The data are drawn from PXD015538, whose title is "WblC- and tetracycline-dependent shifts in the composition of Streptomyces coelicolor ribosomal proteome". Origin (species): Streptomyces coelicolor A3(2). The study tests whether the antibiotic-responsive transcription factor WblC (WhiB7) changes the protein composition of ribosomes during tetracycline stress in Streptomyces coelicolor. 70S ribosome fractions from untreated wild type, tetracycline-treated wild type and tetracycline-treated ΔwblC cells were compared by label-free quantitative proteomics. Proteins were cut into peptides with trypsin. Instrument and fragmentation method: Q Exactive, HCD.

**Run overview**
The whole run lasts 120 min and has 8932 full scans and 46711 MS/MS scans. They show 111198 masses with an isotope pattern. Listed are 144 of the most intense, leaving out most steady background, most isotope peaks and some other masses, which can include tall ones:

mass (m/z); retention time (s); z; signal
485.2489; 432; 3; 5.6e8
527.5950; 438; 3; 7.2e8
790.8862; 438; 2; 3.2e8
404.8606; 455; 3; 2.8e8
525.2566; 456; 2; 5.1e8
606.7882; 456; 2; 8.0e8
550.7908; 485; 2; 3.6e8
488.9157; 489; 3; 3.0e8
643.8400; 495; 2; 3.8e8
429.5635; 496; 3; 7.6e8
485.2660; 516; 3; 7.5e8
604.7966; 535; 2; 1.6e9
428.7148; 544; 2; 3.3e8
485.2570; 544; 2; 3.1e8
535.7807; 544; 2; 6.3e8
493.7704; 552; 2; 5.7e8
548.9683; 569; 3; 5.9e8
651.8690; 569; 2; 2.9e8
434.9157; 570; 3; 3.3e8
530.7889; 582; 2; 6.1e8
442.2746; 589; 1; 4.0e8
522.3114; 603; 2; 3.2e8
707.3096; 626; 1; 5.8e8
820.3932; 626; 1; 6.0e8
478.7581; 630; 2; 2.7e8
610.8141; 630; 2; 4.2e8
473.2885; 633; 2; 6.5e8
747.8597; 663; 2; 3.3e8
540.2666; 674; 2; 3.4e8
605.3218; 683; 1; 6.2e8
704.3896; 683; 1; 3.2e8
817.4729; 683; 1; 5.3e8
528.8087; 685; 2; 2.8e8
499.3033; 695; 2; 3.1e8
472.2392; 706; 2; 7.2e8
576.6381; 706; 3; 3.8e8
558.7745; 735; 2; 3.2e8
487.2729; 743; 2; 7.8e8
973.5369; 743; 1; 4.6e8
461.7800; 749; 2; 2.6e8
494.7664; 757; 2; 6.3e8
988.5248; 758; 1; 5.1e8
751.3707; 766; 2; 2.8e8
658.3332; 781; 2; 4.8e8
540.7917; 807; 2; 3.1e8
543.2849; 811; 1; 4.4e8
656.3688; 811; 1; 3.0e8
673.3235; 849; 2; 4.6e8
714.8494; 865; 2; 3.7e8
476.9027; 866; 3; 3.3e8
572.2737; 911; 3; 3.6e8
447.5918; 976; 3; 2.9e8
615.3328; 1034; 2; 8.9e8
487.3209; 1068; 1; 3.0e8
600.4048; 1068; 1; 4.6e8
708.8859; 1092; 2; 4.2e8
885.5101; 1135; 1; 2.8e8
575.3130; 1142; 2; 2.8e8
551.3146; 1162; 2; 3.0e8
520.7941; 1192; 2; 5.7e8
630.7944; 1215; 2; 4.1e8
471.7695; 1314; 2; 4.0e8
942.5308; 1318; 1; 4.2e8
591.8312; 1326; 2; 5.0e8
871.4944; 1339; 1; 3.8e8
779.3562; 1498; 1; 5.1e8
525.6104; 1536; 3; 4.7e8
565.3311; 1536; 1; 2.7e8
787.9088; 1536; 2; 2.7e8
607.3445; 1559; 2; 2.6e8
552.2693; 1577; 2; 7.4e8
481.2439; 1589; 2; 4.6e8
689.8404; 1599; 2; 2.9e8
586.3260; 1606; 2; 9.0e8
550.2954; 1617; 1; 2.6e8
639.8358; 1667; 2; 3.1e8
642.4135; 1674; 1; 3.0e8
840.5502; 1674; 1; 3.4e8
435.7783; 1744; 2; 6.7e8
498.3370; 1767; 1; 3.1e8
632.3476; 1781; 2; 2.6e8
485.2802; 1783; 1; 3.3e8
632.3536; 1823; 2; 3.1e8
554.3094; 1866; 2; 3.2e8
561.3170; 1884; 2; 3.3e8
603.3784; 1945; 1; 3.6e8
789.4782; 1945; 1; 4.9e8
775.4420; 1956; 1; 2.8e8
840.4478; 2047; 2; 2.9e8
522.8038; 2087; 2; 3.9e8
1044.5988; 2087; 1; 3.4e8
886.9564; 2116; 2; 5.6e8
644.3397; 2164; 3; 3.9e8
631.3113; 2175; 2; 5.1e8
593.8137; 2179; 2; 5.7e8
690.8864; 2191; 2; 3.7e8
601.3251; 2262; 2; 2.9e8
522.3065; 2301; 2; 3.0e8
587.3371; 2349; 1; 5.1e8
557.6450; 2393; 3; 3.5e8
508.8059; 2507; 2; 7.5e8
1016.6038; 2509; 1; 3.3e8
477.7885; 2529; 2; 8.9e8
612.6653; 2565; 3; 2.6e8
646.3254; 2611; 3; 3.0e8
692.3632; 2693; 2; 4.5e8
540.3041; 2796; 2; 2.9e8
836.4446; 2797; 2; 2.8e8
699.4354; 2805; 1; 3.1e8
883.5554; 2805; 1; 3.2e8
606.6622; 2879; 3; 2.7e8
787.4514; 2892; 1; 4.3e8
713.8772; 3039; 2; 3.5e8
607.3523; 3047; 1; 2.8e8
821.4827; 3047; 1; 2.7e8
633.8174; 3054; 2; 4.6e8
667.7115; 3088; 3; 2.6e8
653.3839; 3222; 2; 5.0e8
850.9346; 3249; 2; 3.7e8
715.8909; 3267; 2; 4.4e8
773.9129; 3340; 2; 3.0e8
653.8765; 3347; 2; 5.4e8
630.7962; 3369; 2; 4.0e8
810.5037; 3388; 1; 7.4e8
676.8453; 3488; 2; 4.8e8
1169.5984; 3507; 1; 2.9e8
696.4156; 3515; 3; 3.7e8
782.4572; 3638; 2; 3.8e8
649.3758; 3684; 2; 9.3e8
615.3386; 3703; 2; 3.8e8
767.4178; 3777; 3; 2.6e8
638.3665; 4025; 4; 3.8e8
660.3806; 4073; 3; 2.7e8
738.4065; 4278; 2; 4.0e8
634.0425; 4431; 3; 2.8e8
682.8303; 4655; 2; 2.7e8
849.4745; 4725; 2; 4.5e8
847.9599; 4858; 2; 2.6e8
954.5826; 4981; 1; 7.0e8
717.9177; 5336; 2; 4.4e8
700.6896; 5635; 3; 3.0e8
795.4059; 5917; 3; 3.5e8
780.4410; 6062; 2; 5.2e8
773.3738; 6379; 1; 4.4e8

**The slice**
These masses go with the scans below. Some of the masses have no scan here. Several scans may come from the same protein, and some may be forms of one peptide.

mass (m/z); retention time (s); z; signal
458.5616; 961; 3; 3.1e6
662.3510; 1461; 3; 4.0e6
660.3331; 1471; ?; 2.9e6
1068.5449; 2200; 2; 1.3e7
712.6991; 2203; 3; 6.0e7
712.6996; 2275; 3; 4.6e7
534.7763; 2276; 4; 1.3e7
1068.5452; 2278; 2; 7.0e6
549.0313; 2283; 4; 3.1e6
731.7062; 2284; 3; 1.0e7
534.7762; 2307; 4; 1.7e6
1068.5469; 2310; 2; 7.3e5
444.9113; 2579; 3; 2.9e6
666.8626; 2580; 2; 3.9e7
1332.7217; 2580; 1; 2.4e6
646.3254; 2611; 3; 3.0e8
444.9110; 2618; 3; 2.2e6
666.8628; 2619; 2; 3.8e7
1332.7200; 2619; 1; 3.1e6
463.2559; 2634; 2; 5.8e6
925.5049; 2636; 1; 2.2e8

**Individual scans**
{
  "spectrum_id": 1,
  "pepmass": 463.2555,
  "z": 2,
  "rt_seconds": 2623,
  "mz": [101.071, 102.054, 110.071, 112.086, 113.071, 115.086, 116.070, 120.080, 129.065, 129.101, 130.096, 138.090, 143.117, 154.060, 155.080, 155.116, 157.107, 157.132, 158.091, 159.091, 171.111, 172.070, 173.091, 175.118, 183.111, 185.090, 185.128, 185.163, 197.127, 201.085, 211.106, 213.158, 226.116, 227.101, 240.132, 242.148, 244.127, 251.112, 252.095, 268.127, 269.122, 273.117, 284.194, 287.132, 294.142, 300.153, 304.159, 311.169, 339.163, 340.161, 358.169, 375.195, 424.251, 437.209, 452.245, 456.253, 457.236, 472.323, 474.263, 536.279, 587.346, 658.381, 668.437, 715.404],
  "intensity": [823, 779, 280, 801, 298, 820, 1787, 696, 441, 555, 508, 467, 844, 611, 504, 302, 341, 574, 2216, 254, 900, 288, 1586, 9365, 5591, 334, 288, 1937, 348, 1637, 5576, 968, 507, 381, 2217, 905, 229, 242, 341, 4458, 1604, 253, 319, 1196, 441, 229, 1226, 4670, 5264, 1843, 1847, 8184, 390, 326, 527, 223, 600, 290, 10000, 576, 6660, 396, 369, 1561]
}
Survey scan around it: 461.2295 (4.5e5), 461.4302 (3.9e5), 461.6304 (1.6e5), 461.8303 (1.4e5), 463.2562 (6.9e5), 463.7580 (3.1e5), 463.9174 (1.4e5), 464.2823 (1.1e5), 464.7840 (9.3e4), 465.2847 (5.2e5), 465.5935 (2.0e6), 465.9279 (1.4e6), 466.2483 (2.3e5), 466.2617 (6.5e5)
Marked peaks: 175.118 -> y1 +R, 304.159 -> y2 +E, 375.195 -> y3 +A, 474.263 -> y4 +V, 587.346 -> y5 +L, 658.381 -> y6 +A, 715.404 -> y7 +G, 211.106 -> b2 +(-17.03)-QV, 268.127 -> b3 +G, 339.163 -> b4 +A, 452.245 -> b5 +L, 157.107 -> y1-H2O, 158.091 -> y1-NH3, 287.132 -> y2-NH3, 358.169 -> y3-NH3, 456.253 -> y4-H2O, 457.236 -> y4-NH3, 183.111 -> a2, 240.132 -> a3, 311.169 -> a4, 424.251 -> a5, 129.065 -> int GA, 143.117 -> int VA-CO, 157.132 -> int AL-CO, 171.111 -> int VA, 173.091 -> int AE-CO, 185.128 -> int AL, 185.163 -> int LV-CO, 201.085 -> int AE, 213.158 -> int LV, 242.148 -> int GAL, 284.194 -> int ALV, 300.153 -> int VAE, 101.071 -> imm. Q, 102.054 -> imm. E, 112.086 -> imm. R-NH3
Ranked matches:
#1 (-17.03)-QVGALVAER | near certain, 99%

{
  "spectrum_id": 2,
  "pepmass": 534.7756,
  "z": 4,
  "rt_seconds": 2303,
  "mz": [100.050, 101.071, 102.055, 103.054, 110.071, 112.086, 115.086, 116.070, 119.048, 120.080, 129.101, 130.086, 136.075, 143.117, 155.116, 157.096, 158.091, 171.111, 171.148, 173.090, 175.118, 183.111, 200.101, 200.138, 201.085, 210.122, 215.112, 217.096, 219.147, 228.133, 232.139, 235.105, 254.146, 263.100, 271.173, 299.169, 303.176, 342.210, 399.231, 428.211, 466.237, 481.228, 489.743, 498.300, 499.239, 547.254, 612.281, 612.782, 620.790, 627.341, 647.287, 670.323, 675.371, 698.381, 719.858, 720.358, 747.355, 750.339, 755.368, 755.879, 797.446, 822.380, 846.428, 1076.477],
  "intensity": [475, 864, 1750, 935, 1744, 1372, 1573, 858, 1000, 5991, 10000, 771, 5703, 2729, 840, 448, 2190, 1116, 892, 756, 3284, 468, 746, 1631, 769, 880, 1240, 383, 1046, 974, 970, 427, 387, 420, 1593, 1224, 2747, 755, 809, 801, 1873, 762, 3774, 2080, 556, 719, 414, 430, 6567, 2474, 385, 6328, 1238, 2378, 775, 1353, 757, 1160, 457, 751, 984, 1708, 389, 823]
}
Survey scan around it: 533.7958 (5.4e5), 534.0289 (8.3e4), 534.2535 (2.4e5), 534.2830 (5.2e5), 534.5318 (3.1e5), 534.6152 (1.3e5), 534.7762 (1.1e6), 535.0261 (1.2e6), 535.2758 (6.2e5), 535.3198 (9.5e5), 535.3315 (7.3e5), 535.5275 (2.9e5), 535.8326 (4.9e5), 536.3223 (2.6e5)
Marked peaks: 175.118 -> y1 +R, 232.139 -> y2 +G, 303.176 -> y3 +A, 466.237 -> y4 +Y, 822.380 -> y8, 489.743 -> y9++ +R, 547.254 -> y10++ +D, 620.790 -> y11++ +F, 670.323 -> y12++ +V, 719.858 -> y13++ +V, 755.368 -> y14++ +A, 200.138 -> b2 +AK, 271.173 -> b3 +A, 342.210 -> b4 +A, 399.231 -> b5 +G, 498.300 -> b6 +V, 627.341 -> b7 +E, 698.381 -> b8 +A, 797.446 -> b9 +V, 158.091 -> y1-NH3, 215.112 -> y2-NH3, 481.228 -> y9-NH3++, 1076.477 -> y10-NH3, 612.281 -> y11-NH3++, 183.111 -> b2-NH3, 254.146 -> b3-NH3, 129.101 -> int GV-CO, 143.117 -> int AV-CO, 157.096 -> int GV, 171.111 -> int AV, 173.090 -> int EA-CO, 200.101 -> int AAG, 201.085 -> int EA, 228.133 -> int AGV, 235.105 -> int YA, 263.100 -> int FD, 299.169 -> int AAGV, 101.071 -> imm. Q, 102.055 -> imm. E, 112.086 -> imm. R-NH3, 120.080 -> imm. F, 136.075 -> imm. Y, 612.782 -> y11-NH3++ iso1, 720.358 -> y13++ iso1
Ranked matches:
#1 AKAAGVEAVVFDRGGNQYAGR | near certain, 99%

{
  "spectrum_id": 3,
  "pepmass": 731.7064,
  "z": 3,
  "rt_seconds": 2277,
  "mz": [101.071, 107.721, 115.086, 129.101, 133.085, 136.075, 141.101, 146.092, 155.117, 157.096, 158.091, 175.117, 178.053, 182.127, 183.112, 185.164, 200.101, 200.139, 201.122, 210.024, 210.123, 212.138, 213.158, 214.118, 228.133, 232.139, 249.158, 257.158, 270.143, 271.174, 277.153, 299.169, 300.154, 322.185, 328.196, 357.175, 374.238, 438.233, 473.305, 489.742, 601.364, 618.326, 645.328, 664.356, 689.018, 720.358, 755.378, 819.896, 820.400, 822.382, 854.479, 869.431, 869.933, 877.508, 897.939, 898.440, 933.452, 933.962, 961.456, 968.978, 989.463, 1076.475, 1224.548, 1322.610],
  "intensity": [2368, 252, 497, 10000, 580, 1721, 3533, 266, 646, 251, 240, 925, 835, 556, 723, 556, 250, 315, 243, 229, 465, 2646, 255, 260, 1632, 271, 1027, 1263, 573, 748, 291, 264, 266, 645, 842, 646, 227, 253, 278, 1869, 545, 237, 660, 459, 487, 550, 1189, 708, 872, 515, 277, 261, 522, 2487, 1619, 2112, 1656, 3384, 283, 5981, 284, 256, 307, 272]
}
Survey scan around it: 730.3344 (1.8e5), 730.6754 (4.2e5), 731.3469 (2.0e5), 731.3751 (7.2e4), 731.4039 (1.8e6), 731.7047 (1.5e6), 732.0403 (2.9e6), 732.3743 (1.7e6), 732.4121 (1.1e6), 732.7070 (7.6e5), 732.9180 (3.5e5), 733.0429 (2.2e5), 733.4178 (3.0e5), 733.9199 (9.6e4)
Marked peaks: 175.117 -> y1 +R, 232.139 -> y2 +G, 822.382 -> y8, 489.742 -> y9++ +R, 755.378 -> y14++, 819.896 -> y15++ +E, 869.431 -> y16++ +V, 897.939 -> y17++ +G, 933.452 -> y18++ +A, 968.978 -> y19++ +A, 257.158 -> b2 +AK(+57.02), 328.196 -> b3 +A, 158.091 -> y1-NH3, 961.456 -> y9-NH3, 1076.475 -> y10-NH3, 1322.610 -> y12-NH3, 200.101 -> int AAG, 228.133 -> int AGV, 299.169 -> int AAGV, 300.154 -> int VEA, 357.175 -> int AGVE, 101.071 -> imm. Q, 136.075 -> imm. Y, 820.400 -> y15++ iso1, 869.933 -> y16++ iso1, 898.440 -> y17++ iso1
Ranked matches:
#1 AK(+57.02)AAGVEAVVFDRGGNQYAGR | toss-up, 45%
#2 (+57.02)-AKAAGVEAVVFDRGGNQYAGR | long shot, 25%

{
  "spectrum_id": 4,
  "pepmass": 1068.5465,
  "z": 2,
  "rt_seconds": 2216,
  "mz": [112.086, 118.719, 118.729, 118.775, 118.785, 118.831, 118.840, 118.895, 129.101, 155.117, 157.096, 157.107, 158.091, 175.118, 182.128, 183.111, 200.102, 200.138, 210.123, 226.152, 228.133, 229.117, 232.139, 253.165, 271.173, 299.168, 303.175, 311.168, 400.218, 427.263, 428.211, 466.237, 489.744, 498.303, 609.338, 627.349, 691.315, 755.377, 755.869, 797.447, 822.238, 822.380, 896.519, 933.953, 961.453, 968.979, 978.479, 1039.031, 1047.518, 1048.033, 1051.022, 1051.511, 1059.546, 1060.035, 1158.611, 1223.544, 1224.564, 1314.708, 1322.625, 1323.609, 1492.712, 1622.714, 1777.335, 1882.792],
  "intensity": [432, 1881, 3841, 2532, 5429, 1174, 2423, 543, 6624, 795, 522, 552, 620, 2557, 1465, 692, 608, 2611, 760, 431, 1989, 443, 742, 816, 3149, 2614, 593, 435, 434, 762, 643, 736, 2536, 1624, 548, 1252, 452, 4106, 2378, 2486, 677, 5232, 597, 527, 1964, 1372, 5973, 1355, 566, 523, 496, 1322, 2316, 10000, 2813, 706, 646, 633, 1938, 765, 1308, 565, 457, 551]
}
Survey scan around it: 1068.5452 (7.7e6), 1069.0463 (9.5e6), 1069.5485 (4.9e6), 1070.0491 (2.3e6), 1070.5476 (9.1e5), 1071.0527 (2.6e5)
Same neutral mass as scan 2, at another charge. Shared peaks include scan 2's b6, b9, y1, y2, y3, y4, y8 and y14++.
Marked peaks: 175.118 -> y1 +R, 232.139 -> y2 +G, 303.175 -> y3 +A, 466.237 -> y4 +Y, 822.380 -> y8, 978.479 -> y9 +R, 755.377 -> y14++, 968.979 -> y19++, 200.138 -> b2 +AK, 271.173 -> b3 +A, 498.303 -> b6 +AGV, 797.447 -> b9 +EAV, 896.519 -> b10 +V, 1158.611 -> b12 +FD, 1314.708 -> b13 +R, 157.107 -> y1-H2O, 158.091 -> y1-NH3, 691.315 -> y6-NH3, 961.453 -> y9-NH3, 1223.544 -> y11-NH3, 1322.625 -> y12-NH3, 1492.712 -> y14-NH3, 182.128 -> b2-H2O, 183.111 -> b2-NH3, 253.165 -> b3-H2O, 1059.546 -> p-H2O++, 1060.035 -> p-NH3++, 129.101 -> int GV-CO, 157.096 -> int GV, 200.102 -> int AAG, 228.133 -> int AGV, 229.117 -> int VE, 299.168 -> int AAGV, 112.086 -> imm. R-NH3
Ranked matches:
#1 AKAAGVEAVVFDRGGNQYAGR | near certain, 99%

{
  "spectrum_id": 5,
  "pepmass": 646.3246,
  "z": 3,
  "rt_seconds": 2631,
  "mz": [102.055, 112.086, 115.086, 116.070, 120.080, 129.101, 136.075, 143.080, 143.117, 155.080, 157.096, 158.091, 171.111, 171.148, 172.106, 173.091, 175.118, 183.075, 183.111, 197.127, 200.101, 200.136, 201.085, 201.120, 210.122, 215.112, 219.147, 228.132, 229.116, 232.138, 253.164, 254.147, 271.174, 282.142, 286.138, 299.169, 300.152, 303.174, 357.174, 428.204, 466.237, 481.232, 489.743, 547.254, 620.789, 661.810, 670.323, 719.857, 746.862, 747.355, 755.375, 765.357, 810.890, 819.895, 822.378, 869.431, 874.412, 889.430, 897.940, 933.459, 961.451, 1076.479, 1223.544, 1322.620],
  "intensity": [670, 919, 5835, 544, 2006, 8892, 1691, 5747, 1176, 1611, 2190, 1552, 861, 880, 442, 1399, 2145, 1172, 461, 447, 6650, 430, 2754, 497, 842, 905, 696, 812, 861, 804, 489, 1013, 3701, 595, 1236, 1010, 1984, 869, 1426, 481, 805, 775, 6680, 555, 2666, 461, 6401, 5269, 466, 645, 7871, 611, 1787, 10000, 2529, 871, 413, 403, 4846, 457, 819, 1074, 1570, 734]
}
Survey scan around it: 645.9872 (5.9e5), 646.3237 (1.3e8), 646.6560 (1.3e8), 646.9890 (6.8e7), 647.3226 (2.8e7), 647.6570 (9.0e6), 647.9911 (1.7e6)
Relative to scan 2, this peptide measures about 199.12 Da lighter. Shared peaks include that scan's y4, y8, y9++, y10++, y11++, y12++, y13++ and y14++.
Marked peaks: 175.118 -> y1 +R, 232.138 -> y2 +G, 303.174 -> y3 +A, 466.237 -> y4 +Y, 765.357 -> y7 +GNQ, 822.378 -> y8 +G, 489.743 -> y9++ +R, 547.254 -> y10++ +D, 620.789 -> y11++ +F, 670.323 -> y12++ +V, 719.857 -> y13++ +V, 755.375 -> y14++ +A, 819.895 -> y15++ +E, 869.431 -> y16++ +V, 897.940 -> y17++ +G, 933.459 -> y18++ +A, 143.080 -> b2 +AA, 200.101 -> b3 +G, 299.169 -> b4 +V, 158.091 -> y1-NH3, 215.112 -> y2-NH3, 961.451 -> y9-NH3, 1076.479 -> y10-NH3, 1223.544 -> y11-NH3, 1322.620 -> y12-NH3, 661.810 -> y12-NH3++, 746.862 -> y14-NH3++, 810.890 -> y15-H2O++, 889.430 -> y17-NH3++, 481.232 -> b6-H2O, 115.086 -> a2, 172.106 -> a3, 271.174 -> a4, 129.101 -> int GV-CO, 143.117 -> int AV-CO, 157.096 -> int GV, 171.111 -> int AV, 173.091 -> int EA-CO, 183.075 -> int EA-H2O, 201.085 -> int EA, 201.120 -> int VE-CO, 228.132 -> int AGV, 229.116 -> int VE, 282.142 -> int VEA-H2O, 286.138 -> int GVE, 300.152 -> int VEA, 357.174 -> int AGVE, 102.055 -> imm. E, 112.086 -> imm. R-NH3, 120.080 -> imm. F, 136.075 -> imm. Y
Ranked matches:
#1 AAGVEAVVFDRGGNQYAGR | near certain, 99%

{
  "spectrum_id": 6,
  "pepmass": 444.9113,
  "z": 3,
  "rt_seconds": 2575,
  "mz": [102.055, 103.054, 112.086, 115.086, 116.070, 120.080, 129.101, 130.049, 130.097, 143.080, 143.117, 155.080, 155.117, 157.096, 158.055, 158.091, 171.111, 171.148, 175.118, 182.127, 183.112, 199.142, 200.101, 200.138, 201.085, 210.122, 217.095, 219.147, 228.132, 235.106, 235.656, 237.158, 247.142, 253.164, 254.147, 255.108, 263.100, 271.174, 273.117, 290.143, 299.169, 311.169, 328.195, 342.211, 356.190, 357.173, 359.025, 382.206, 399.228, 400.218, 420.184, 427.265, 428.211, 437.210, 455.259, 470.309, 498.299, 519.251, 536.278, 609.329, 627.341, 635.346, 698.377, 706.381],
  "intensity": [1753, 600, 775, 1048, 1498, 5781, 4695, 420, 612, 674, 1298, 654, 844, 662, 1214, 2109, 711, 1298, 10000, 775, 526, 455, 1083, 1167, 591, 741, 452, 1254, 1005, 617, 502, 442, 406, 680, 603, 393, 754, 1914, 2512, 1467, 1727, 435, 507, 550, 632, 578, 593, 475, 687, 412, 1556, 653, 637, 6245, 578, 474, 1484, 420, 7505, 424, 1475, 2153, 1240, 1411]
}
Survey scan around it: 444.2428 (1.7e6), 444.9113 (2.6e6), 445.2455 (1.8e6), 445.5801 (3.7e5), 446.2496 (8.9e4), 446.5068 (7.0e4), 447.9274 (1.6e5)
Compared with scan 2, the neutral mass is about 803.36 Da lighter. The peaks in common include scan 2's b2, b3, b4, b5, b6, b7, b8 and y1.
Marked peaks: 175.118 -> y1 +R, 290.143 -> y2 +D, 437.210 -> y3 +F, 536.278 -> y4 +V, 635.346 -> y5 +V, 706.381 -> y6 +A, 200.138 -> b2 +AK, 271.174 -> b3 +A, 342.211 -> b4 +A, 399.228 -> b5 +G, 498.299 -> b6 +V, 627.341 -> b7 +E, 698.377 -> b8 +A, 158.091 -> y1-NH3, 273.117 -> y2-NH3, 420.184 -> y3-NH3, 519.251 -> y4-NH3, 182.127 -> b2-H2O, 183.112 -> b2-NH3, 253.164 -> b3-H2O, 254.147 -> b3-NH3, 382.206 -> b5-NH3, 609.329 -> b7-H2O, 115.086 -> int AA-CO, 129.101 -> int GV-CO, 143.080 -> int AA, 143.117 -> int AV-CO, 157.096 -> int GV, 171.111 -> int AV, 171.148 -> int VV-CO, 199.142 -> int VV, 200.101 -> int AAG, 201.085 -> int EA, 219.147 -> int VF-CO, 228.132 -> int AGV, 235.106 -> int FD-CO, 247.142 -> int VF, 263.100 -> int FD, 299.169 -> int AAGV, 328.195 -> int KAAG, 357.173 -> int AGVE, 102.055 -> imm. E, 112.086 -> imm. R-NH3, 120.080 -> imm. F
Ranked matches:
#1 AKAAGVEAVVFDR | very likely, 95%

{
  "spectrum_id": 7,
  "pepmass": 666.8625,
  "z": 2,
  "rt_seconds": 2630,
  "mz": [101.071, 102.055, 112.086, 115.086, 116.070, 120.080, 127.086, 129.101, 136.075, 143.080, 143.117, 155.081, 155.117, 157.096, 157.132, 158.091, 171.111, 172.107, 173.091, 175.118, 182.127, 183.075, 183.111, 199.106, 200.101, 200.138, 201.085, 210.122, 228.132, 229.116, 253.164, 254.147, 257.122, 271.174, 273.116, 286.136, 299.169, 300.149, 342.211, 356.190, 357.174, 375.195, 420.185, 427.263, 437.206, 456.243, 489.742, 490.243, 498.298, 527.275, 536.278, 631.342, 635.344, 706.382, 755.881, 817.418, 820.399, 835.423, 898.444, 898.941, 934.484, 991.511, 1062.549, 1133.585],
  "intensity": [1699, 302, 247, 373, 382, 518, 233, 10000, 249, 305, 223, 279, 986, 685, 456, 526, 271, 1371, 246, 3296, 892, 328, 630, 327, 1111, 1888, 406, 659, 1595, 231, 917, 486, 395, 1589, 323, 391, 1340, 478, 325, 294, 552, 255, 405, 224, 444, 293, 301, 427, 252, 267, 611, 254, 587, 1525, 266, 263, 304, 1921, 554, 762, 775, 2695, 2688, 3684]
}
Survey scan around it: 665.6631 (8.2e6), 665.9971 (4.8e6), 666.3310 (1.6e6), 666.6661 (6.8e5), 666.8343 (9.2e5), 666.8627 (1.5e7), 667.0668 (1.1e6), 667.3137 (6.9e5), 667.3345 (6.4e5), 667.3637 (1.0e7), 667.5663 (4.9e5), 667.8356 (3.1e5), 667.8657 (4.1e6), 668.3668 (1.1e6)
Same neutral mass as scan 6, in a different charge state. Shared peaks include that scan's b3, b4, b6, y1, y3, y4, y5 and y6.
Marked peaks: 175.118 -> y1 +R, 437.206 -> y3 +FD, 536.278 -> y4 +V, 635.344 -> y5 +V, 706.382 -> y6 +A, 835.423 -> y7 +E, 934.484 -> y8 +V, 991.511 -> y9 +G, 1062.549 -> y10 +A, 1133.585 -> y11 +A, 631.342 -> y12++ +K, 200.138 -> b2 +AK, 271.174 -> b3 +A, 342.211 -> b4 +A, 498.298 -> b6 +GV, 158.091 -> y1-NH3, 273.116 -> y2-NH3, 420.185 -> y3-NH3, 817.418 -> y7-H2O, 182.127 -> b2-H2O, 183.111 -> b2-NH3, 253.164 -> b3-H2O, 254.147 -> b3-NH3, 115.086 -> int AA-CO, 129.101 -> int GV-CO, 143.080 -> int AA, 143.117 -> int AV-CO, 157.096 -> int GV, 171.111 -> int AV, 173.091 -> int EA-CO, 183.075 -> int EA-H2O, 200.101 -> int AAG, 201.085 -> int EA, 228.132 -> int AGV, 229.116 -> int VE, 286.136 -> int GVE, 299.169 -> int AAGV, 357.174 -> int AGVE, 102.055 -> imm. E, 112.086 -> imm. R-NH3, 120.080 -> imm. F
Ranked matches:
#1 AKAAGVEAVVFDR | near certain, 99%

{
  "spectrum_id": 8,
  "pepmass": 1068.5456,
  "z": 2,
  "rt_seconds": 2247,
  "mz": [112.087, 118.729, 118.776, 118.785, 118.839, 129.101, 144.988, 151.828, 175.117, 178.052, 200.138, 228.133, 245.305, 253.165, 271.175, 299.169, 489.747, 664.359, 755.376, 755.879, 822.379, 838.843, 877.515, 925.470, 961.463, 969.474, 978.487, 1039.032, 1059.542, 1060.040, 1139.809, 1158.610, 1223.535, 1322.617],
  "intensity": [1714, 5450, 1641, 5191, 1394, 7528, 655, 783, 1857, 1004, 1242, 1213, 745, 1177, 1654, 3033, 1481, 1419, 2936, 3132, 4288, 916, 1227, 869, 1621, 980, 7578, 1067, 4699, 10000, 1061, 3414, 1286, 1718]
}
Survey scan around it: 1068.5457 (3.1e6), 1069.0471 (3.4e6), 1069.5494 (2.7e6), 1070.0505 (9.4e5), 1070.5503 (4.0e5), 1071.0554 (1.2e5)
The same precursor as scan 4. Shared peaks include scan 4's b2, b3, b12, y1, y8, y9 and y14++.
Marked peaks: 175.117 -> y1 +R, 822.379 -> y8, 978.487 -> y9 +R, 755.376 -> y14++, 200.138 -> b2 +AK, 271.175 -> b3 +A, 1158.610 -> b12, 961.463 -> y9-NH3, 1322.617 -> y12-NH3, 253.165 -> b3-H2O, 1059.542 -> p-H2O++, 1060.040 -> p-NH3++, 228.133 -> int AGV, 299.169 -> int AAGV, 112.087 -> imm. R-NH3, 755.879 -> y14++ iso1
Ranked matches:
#1 AKAAGVEAVVFDRGGNQYAGR | very likely, 90%

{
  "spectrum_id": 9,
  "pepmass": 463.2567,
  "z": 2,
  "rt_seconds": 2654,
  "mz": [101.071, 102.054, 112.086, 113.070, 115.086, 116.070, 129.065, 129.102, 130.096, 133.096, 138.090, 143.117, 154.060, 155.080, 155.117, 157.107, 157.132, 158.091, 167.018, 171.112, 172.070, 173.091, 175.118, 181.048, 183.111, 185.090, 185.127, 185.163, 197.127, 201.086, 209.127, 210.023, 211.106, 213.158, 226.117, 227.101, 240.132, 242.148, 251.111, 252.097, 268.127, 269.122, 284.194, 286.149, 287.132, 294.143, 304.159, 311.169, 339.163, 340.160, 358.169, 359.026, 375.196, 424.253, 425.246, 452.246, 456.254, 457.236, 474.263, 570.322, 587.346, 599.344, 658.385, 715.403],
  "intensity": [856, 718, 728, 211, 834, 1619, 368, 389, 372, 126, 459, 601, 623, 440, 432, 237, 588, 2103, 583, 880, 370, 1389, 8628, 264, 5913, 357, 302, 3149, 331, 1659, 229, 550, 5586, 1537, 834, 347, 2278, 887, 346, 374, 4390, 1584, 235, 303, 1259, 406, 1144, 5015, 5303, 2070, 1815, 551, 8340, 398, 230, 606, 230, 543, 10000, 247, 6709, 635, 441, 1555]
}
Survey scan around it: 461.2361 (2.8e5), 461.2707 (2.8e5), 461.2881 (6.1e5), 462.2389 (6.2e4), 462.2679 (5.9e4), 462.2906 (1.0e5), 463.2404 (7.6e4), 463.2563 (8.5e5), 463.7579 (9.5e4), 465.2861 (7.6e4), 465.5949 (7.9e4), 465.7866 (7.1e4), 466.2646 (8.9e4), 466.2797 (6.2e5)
The same precursor as scan 1. Shared peaks include that scan's b5, y1, y2, y3, y4, y5, y6 and y7.
Marked peaks: 175.118 -> y1 +R, 304.159 -> y2 +E, 375.196 -> y3 +A, 474.263 -> y4 +V, 587.346 -> y5 +L, 658.385 -> y6 +A, 715.403 -> y7 +G, 211.106 -> b2 +(-17.03)-QV, 268.127 -> b3 +G, 339.163 -> b4 +A, 452.246 -> b5 +L, 157.107 -> y1-H2O, 158.091 -> y1-NH3, 286.149 -> y2-H2O, 287.132 -> y2-NH3, 358.169 -> y3-NH3, 456.254 -> y4-H2O, 457.236 -> y4-NH3, 570.322 -> y5-NH3, 183.111 -> a2, 240.132 -> a3, 311.169 -> a4, 424.253 -> a5, 129.065 -> int GA, 143.117 -> int VA-CO, 157.132 -> int AL-CO, 171.112 -> int VA, 173.091 -> int AE-CO, 185.127 -> int AL, 185.163 -> int LV-CO, 201.086 -> int AE, 213.158 -> int LV, 242.148 -> int GAL, 284.194 -> int ALV, 101.071 -> imm. Q, 102.054 -> imm. E, 112.086 -> imm. R-NH3
Ranked matches:
#1 (-17.03)-QVGALVAER | near certain, 99%

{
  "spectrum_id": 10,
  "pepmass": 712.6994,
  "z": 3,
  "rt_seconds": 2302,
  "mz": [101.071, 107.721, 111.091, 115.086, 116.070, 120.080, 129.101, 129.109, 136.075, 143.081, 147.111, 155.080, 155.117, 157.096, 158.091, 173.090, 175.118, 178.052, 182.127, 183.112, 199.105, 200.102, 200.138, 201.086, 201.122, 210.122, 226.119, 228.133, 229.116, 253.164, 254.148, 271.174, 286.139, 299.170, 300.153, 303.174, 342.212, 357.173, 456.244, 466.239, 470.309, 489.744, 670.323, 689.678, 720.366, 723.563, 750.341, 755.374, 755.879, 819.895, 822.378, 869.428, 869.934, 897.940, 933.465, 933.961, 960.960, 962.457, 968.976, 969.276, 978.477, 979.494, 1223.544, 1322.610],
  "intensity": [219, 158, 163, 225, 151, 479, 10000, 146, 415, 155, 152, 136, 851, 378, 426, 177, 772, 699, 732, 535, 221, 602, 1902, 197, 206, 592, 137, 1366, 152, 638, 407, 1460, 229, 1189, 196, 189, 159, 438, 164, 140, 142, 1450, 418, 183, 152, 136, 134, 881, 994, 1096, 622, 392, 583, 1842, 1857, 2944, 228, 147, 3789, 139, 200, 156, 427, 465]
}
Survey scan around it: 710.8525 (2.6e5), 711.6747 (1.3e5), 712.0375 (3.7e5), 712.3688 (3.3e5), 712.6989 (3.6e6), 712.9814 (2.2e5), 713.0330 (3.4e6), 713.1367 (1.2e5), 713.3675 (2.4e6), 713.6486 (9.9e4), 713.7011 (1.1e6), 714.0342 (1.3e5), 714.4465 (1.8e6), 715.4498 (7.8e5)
Same neutral mass as scan 8, in a different charge state. Shared peaks include that scan's b2, b3, y1, y8, y9 and y14++.
Marked peaks: 175.118 -> y1 +R, 303.174 -> y3 +AG, 466.239 -> y4 +Y, 822.378 -> y8, 978.477 -> y9 +R, 489.744 -> y9++, 670.323 -> y12++ +VFD, 755.374 -> y14++ +AV, 819.895 -> y15++ +E, 869.428 -> y16++ +V, 897.940 -> y17++ +G, 933.465 -> y18++ +A, 968.976 -> y19++ +A, 200.138 -> b2 +AK, 271.174 -> b3 +A, 342.212 -> b4 +A, 158.091 -> y1-NH3, 1223.544 -> y11-NH3, 1322.610 -> y12-NH3, 182.127 -> b2-H2O, 183.112 -> b2-NH3, 253.164 -> b3-H2O, 254.148 -> b3-NH3, 115.086 -> int AA-CO, 129.101 -> int GV-CO, 143.081 -> int AA, 157.096 -> int GV, 173.090 -> int EA-CO, 200.102 -> int AAG, 201.086 -> int EA, 201.122 -> int VE-CO, 228.133 -> int AGV, 229.116 -> int VE, 286.139 -> int GVE, 299.170 -> int AAGV, 300.153 -> int VEA, 357.173 -> int AGVE, 101.071 -> imm. Q, 120.080 -> imm. F, 136.075 -> imm. Y, 755.879 -> y14++ iso1, 869.934 -> y16++ iso1, 933.961 -> y18++ iso1
Ranked matches:
#1 AKAAGVEAVVFDRGGNQYAGR | near certain, 99%

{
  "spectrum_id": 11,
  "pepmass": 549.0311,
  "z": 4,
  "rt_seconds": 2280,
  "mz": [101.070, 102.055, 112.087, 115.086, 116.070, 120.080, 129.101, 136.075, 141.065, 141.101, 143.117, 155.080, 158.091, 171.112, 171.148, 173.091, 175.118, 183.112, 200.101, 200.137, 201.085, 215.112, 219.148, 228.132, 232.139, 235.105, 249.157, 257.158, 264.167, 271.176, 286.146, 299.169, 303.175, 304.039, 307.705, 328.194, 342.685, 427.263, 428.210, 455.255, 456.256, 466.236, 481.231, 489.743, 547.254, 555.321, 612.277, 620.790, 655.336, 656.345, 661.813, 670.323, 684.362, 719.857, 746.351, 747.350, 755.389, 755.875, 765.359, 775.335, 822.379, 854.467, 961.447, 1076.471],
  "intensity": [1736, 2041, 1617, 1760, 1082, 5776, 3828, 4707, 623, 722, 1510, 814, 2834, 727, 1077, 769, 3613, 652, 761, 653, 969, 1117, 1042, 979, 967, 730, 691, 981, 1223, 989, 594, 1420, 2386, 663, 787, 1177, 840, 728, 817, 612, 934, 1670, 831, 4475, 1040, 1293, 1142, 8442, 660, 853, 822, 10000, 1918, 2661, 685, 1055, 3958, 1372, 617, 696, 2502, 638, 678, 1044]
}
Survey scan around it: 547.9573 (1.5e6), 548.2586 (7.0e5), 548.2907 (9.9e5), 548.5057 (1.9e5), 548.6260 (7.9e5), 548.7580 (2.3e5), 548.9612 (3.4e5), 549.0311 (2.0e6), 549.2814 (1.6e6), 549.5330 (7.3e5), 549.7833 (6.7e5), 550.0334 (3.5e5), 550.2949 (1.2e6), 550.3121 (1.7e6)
Relative to scan 4, the neutral mass is about 57.02 Da heavier. Recurring here: scan 4's y1, y2, y3, y4 and y8. Shifted by that mass: that scan's b2 to 257.158, b3 to 328.194, b6 to 555.321, b9 to 854.467.
Marked peaks: 175.118 -> y1 +R, 232.139 -> y2 +G, 303.175 -> y3 +A, 466.236 -> y4 +Y, 765.359 -> y7 +GNQ, 822.379 -> y8 +G, 489.743 -> y9++ +R, 547.254 -> y10++ +D, 620.790 -> y11++ +F, 670.323 -> y12++ +V, 719.857 -> y13++ +V, 257.158 -> b2 +(+57.02)-AK, 328.194 -> b3 +A, 456.256 -> b5 +AG, 555.321 -> b6 +V, 684.362 -> b7 +E, 342.685 -> b7++, 854.467 -> b9 +AV, 158.091 -> y1-NH3, 215.112 -> y2-NH3, 286.146 -> y3-NH3, 961.447 -> y9-NH3, 481.231 -> y9-NH3++, 1076.471 -> y10-NH3, 612.277 -> y11-NH3++, 661.813 -> y12-NH3++, 120.080 -> b2-H2O++, 101.070 -> a1, 143.117 -> int AV-CO, 171.112 -> int AV, 173.091 -> int EA-CO, 200.101 -> int AAG, 200.137 -> int KA, 201.085 -> int EA, 228.132 -> int AGV, 235.105 -> int YA, 271.176 -> int KAA, 299.169 -> int AAGV, 102.055 -> imm. E, 112.087 -> imm. R-NH3, 136.075 -> imm. Y
Ranked matches:
#1 (+57.02)-AKAAGVEAVVFDRGGNQYAGR | toss-up, 55%
#2 AK(+57.02)AAGVEAVVFDRGGNQYAGR | long shot, 15%

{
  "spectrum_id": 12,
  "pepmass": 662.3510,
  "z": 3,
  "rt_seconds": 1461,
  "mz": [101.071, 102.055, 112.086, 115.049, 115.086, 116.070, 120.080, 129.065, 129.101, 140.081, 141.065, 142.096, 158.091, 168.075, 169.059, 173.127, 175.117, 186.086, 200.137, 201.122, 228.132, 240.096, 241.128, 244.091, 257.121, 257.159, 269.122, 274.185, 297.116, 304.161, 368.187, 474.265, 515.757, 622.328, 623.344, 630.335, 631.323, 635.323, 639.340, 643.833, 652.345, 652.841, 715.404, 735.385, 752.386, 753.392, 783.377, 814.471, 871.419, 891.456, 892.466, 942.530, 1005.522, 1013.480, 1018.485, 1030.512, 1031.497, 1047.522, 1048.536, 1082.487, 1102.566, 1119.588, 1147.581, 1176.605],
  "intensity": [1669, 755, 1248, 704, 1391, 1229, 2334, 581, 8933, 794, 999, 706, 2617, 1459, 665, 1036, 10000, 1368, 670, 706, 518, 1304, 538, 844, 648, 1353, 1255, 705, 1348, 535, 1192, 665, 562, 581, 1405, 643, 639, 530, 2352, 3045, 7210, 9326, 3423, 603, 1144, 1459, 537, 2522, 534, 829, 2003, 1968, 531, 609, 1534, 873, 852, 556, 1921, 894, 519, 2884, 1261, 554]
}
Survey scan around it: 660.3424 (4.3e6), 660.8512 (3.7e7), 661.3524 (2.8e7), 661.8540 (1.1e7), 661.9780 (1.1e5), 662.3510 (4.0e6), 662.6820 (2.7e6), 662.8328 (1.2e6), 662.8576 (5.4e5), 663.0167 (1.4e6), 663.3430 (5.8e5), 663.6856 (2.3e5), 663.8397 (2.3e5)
Against scan 9, the neutral mass is about 1059.53 Da heavier. Shared peaks include that scan's y1, y2, y4 and y7.
Marked peaks: 175.117 -> y1 +R, 304.161 -> y2 +E, 474.265 -> y4 +VA, 715.404 -> y7 +GAL, 814.471 -> y8 +V, 942.530 -> y9 +Q, 115.049 -> b2 +GG, 244.091 -> b3 +E, 158.091 -> y1-NH3, 297.116 -> b4-H2O, 228.132 -> int VGA, 101.071 -> imm. Q, 102.055 -> imm. E, 112.086 -> imm. R-NH3
Ranked matches:
#1 GGEADKSAQAKQVGALVAER | very likely, 90%

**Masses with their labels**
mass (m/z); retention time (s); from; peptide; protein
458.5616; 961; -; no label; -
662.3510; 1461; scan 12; GGEADKSAQAKQVGALVAER; rplR
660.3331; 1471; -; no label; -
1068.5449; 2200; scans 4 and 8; AKAAGVEAVVFDRGGNQYAGR; rplR
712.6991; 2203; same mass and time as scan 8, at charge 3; AKAAGVEAVVFDRGGNQYAGR; rplR
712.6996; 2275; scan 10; AKAAGVEAVVFDRGGNQYAGR; rplR
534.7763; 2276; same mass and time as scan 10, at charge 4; AKAAGVEAVVFDRGGNQYAGR; rplR
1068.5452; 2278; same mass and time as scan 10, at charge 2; AKAAGVEAVVFDRGGNQYAGR; rplR
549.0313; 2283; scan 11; (+57.02)-AKAAGVEAVVFDRGGNQYAGR (uncertain); rplR, if the peptide is right
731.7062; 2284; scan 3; AK(+57.02)AAGVEAVVFDRGGNQYAGR (only a guess); rplR, if the peptide is right
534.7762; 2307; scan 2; AKAAGVEAVVFDRGGNQYAGR; rplR
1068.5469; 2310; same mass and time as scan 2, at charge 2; AKAAGVEAVVFDRGGNQYAGR; rplR
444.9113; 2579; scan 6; AKAAGVEAVVFDR; rplR
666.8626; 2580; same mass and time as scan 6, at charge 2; AKAAGVEAVVFDR; rplR
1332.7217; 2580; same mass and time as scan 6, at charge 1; AKAAGVEAVVFDR; rplR
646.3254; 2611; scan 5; AAGVEAVVFDRGGNQYAGR; rplR
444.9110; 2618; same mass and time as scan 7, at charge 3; AKAAGVEAVVFDR; rplR
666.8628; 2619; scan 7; AKAAGVEAVVFDR; rplR
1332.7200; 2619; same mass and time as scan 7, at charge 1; AKAAGVEAVVFDR; rplR
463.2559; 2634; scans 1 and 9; (-17.03)-QVGALVAER; rplR
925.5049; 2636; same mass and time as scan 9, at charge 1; (-17.03)-QVGALVAER; rplR

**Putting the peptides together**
- Scans 1, 2, 4, 5, 6, 7, 8, 9, 10 and 12: 5 peptides of Large ribosomal subunit protein uL18 (rplR, P46788). These scans cover residues 72-112 of its 127 residues. Scans 3 and 11 may belong here too.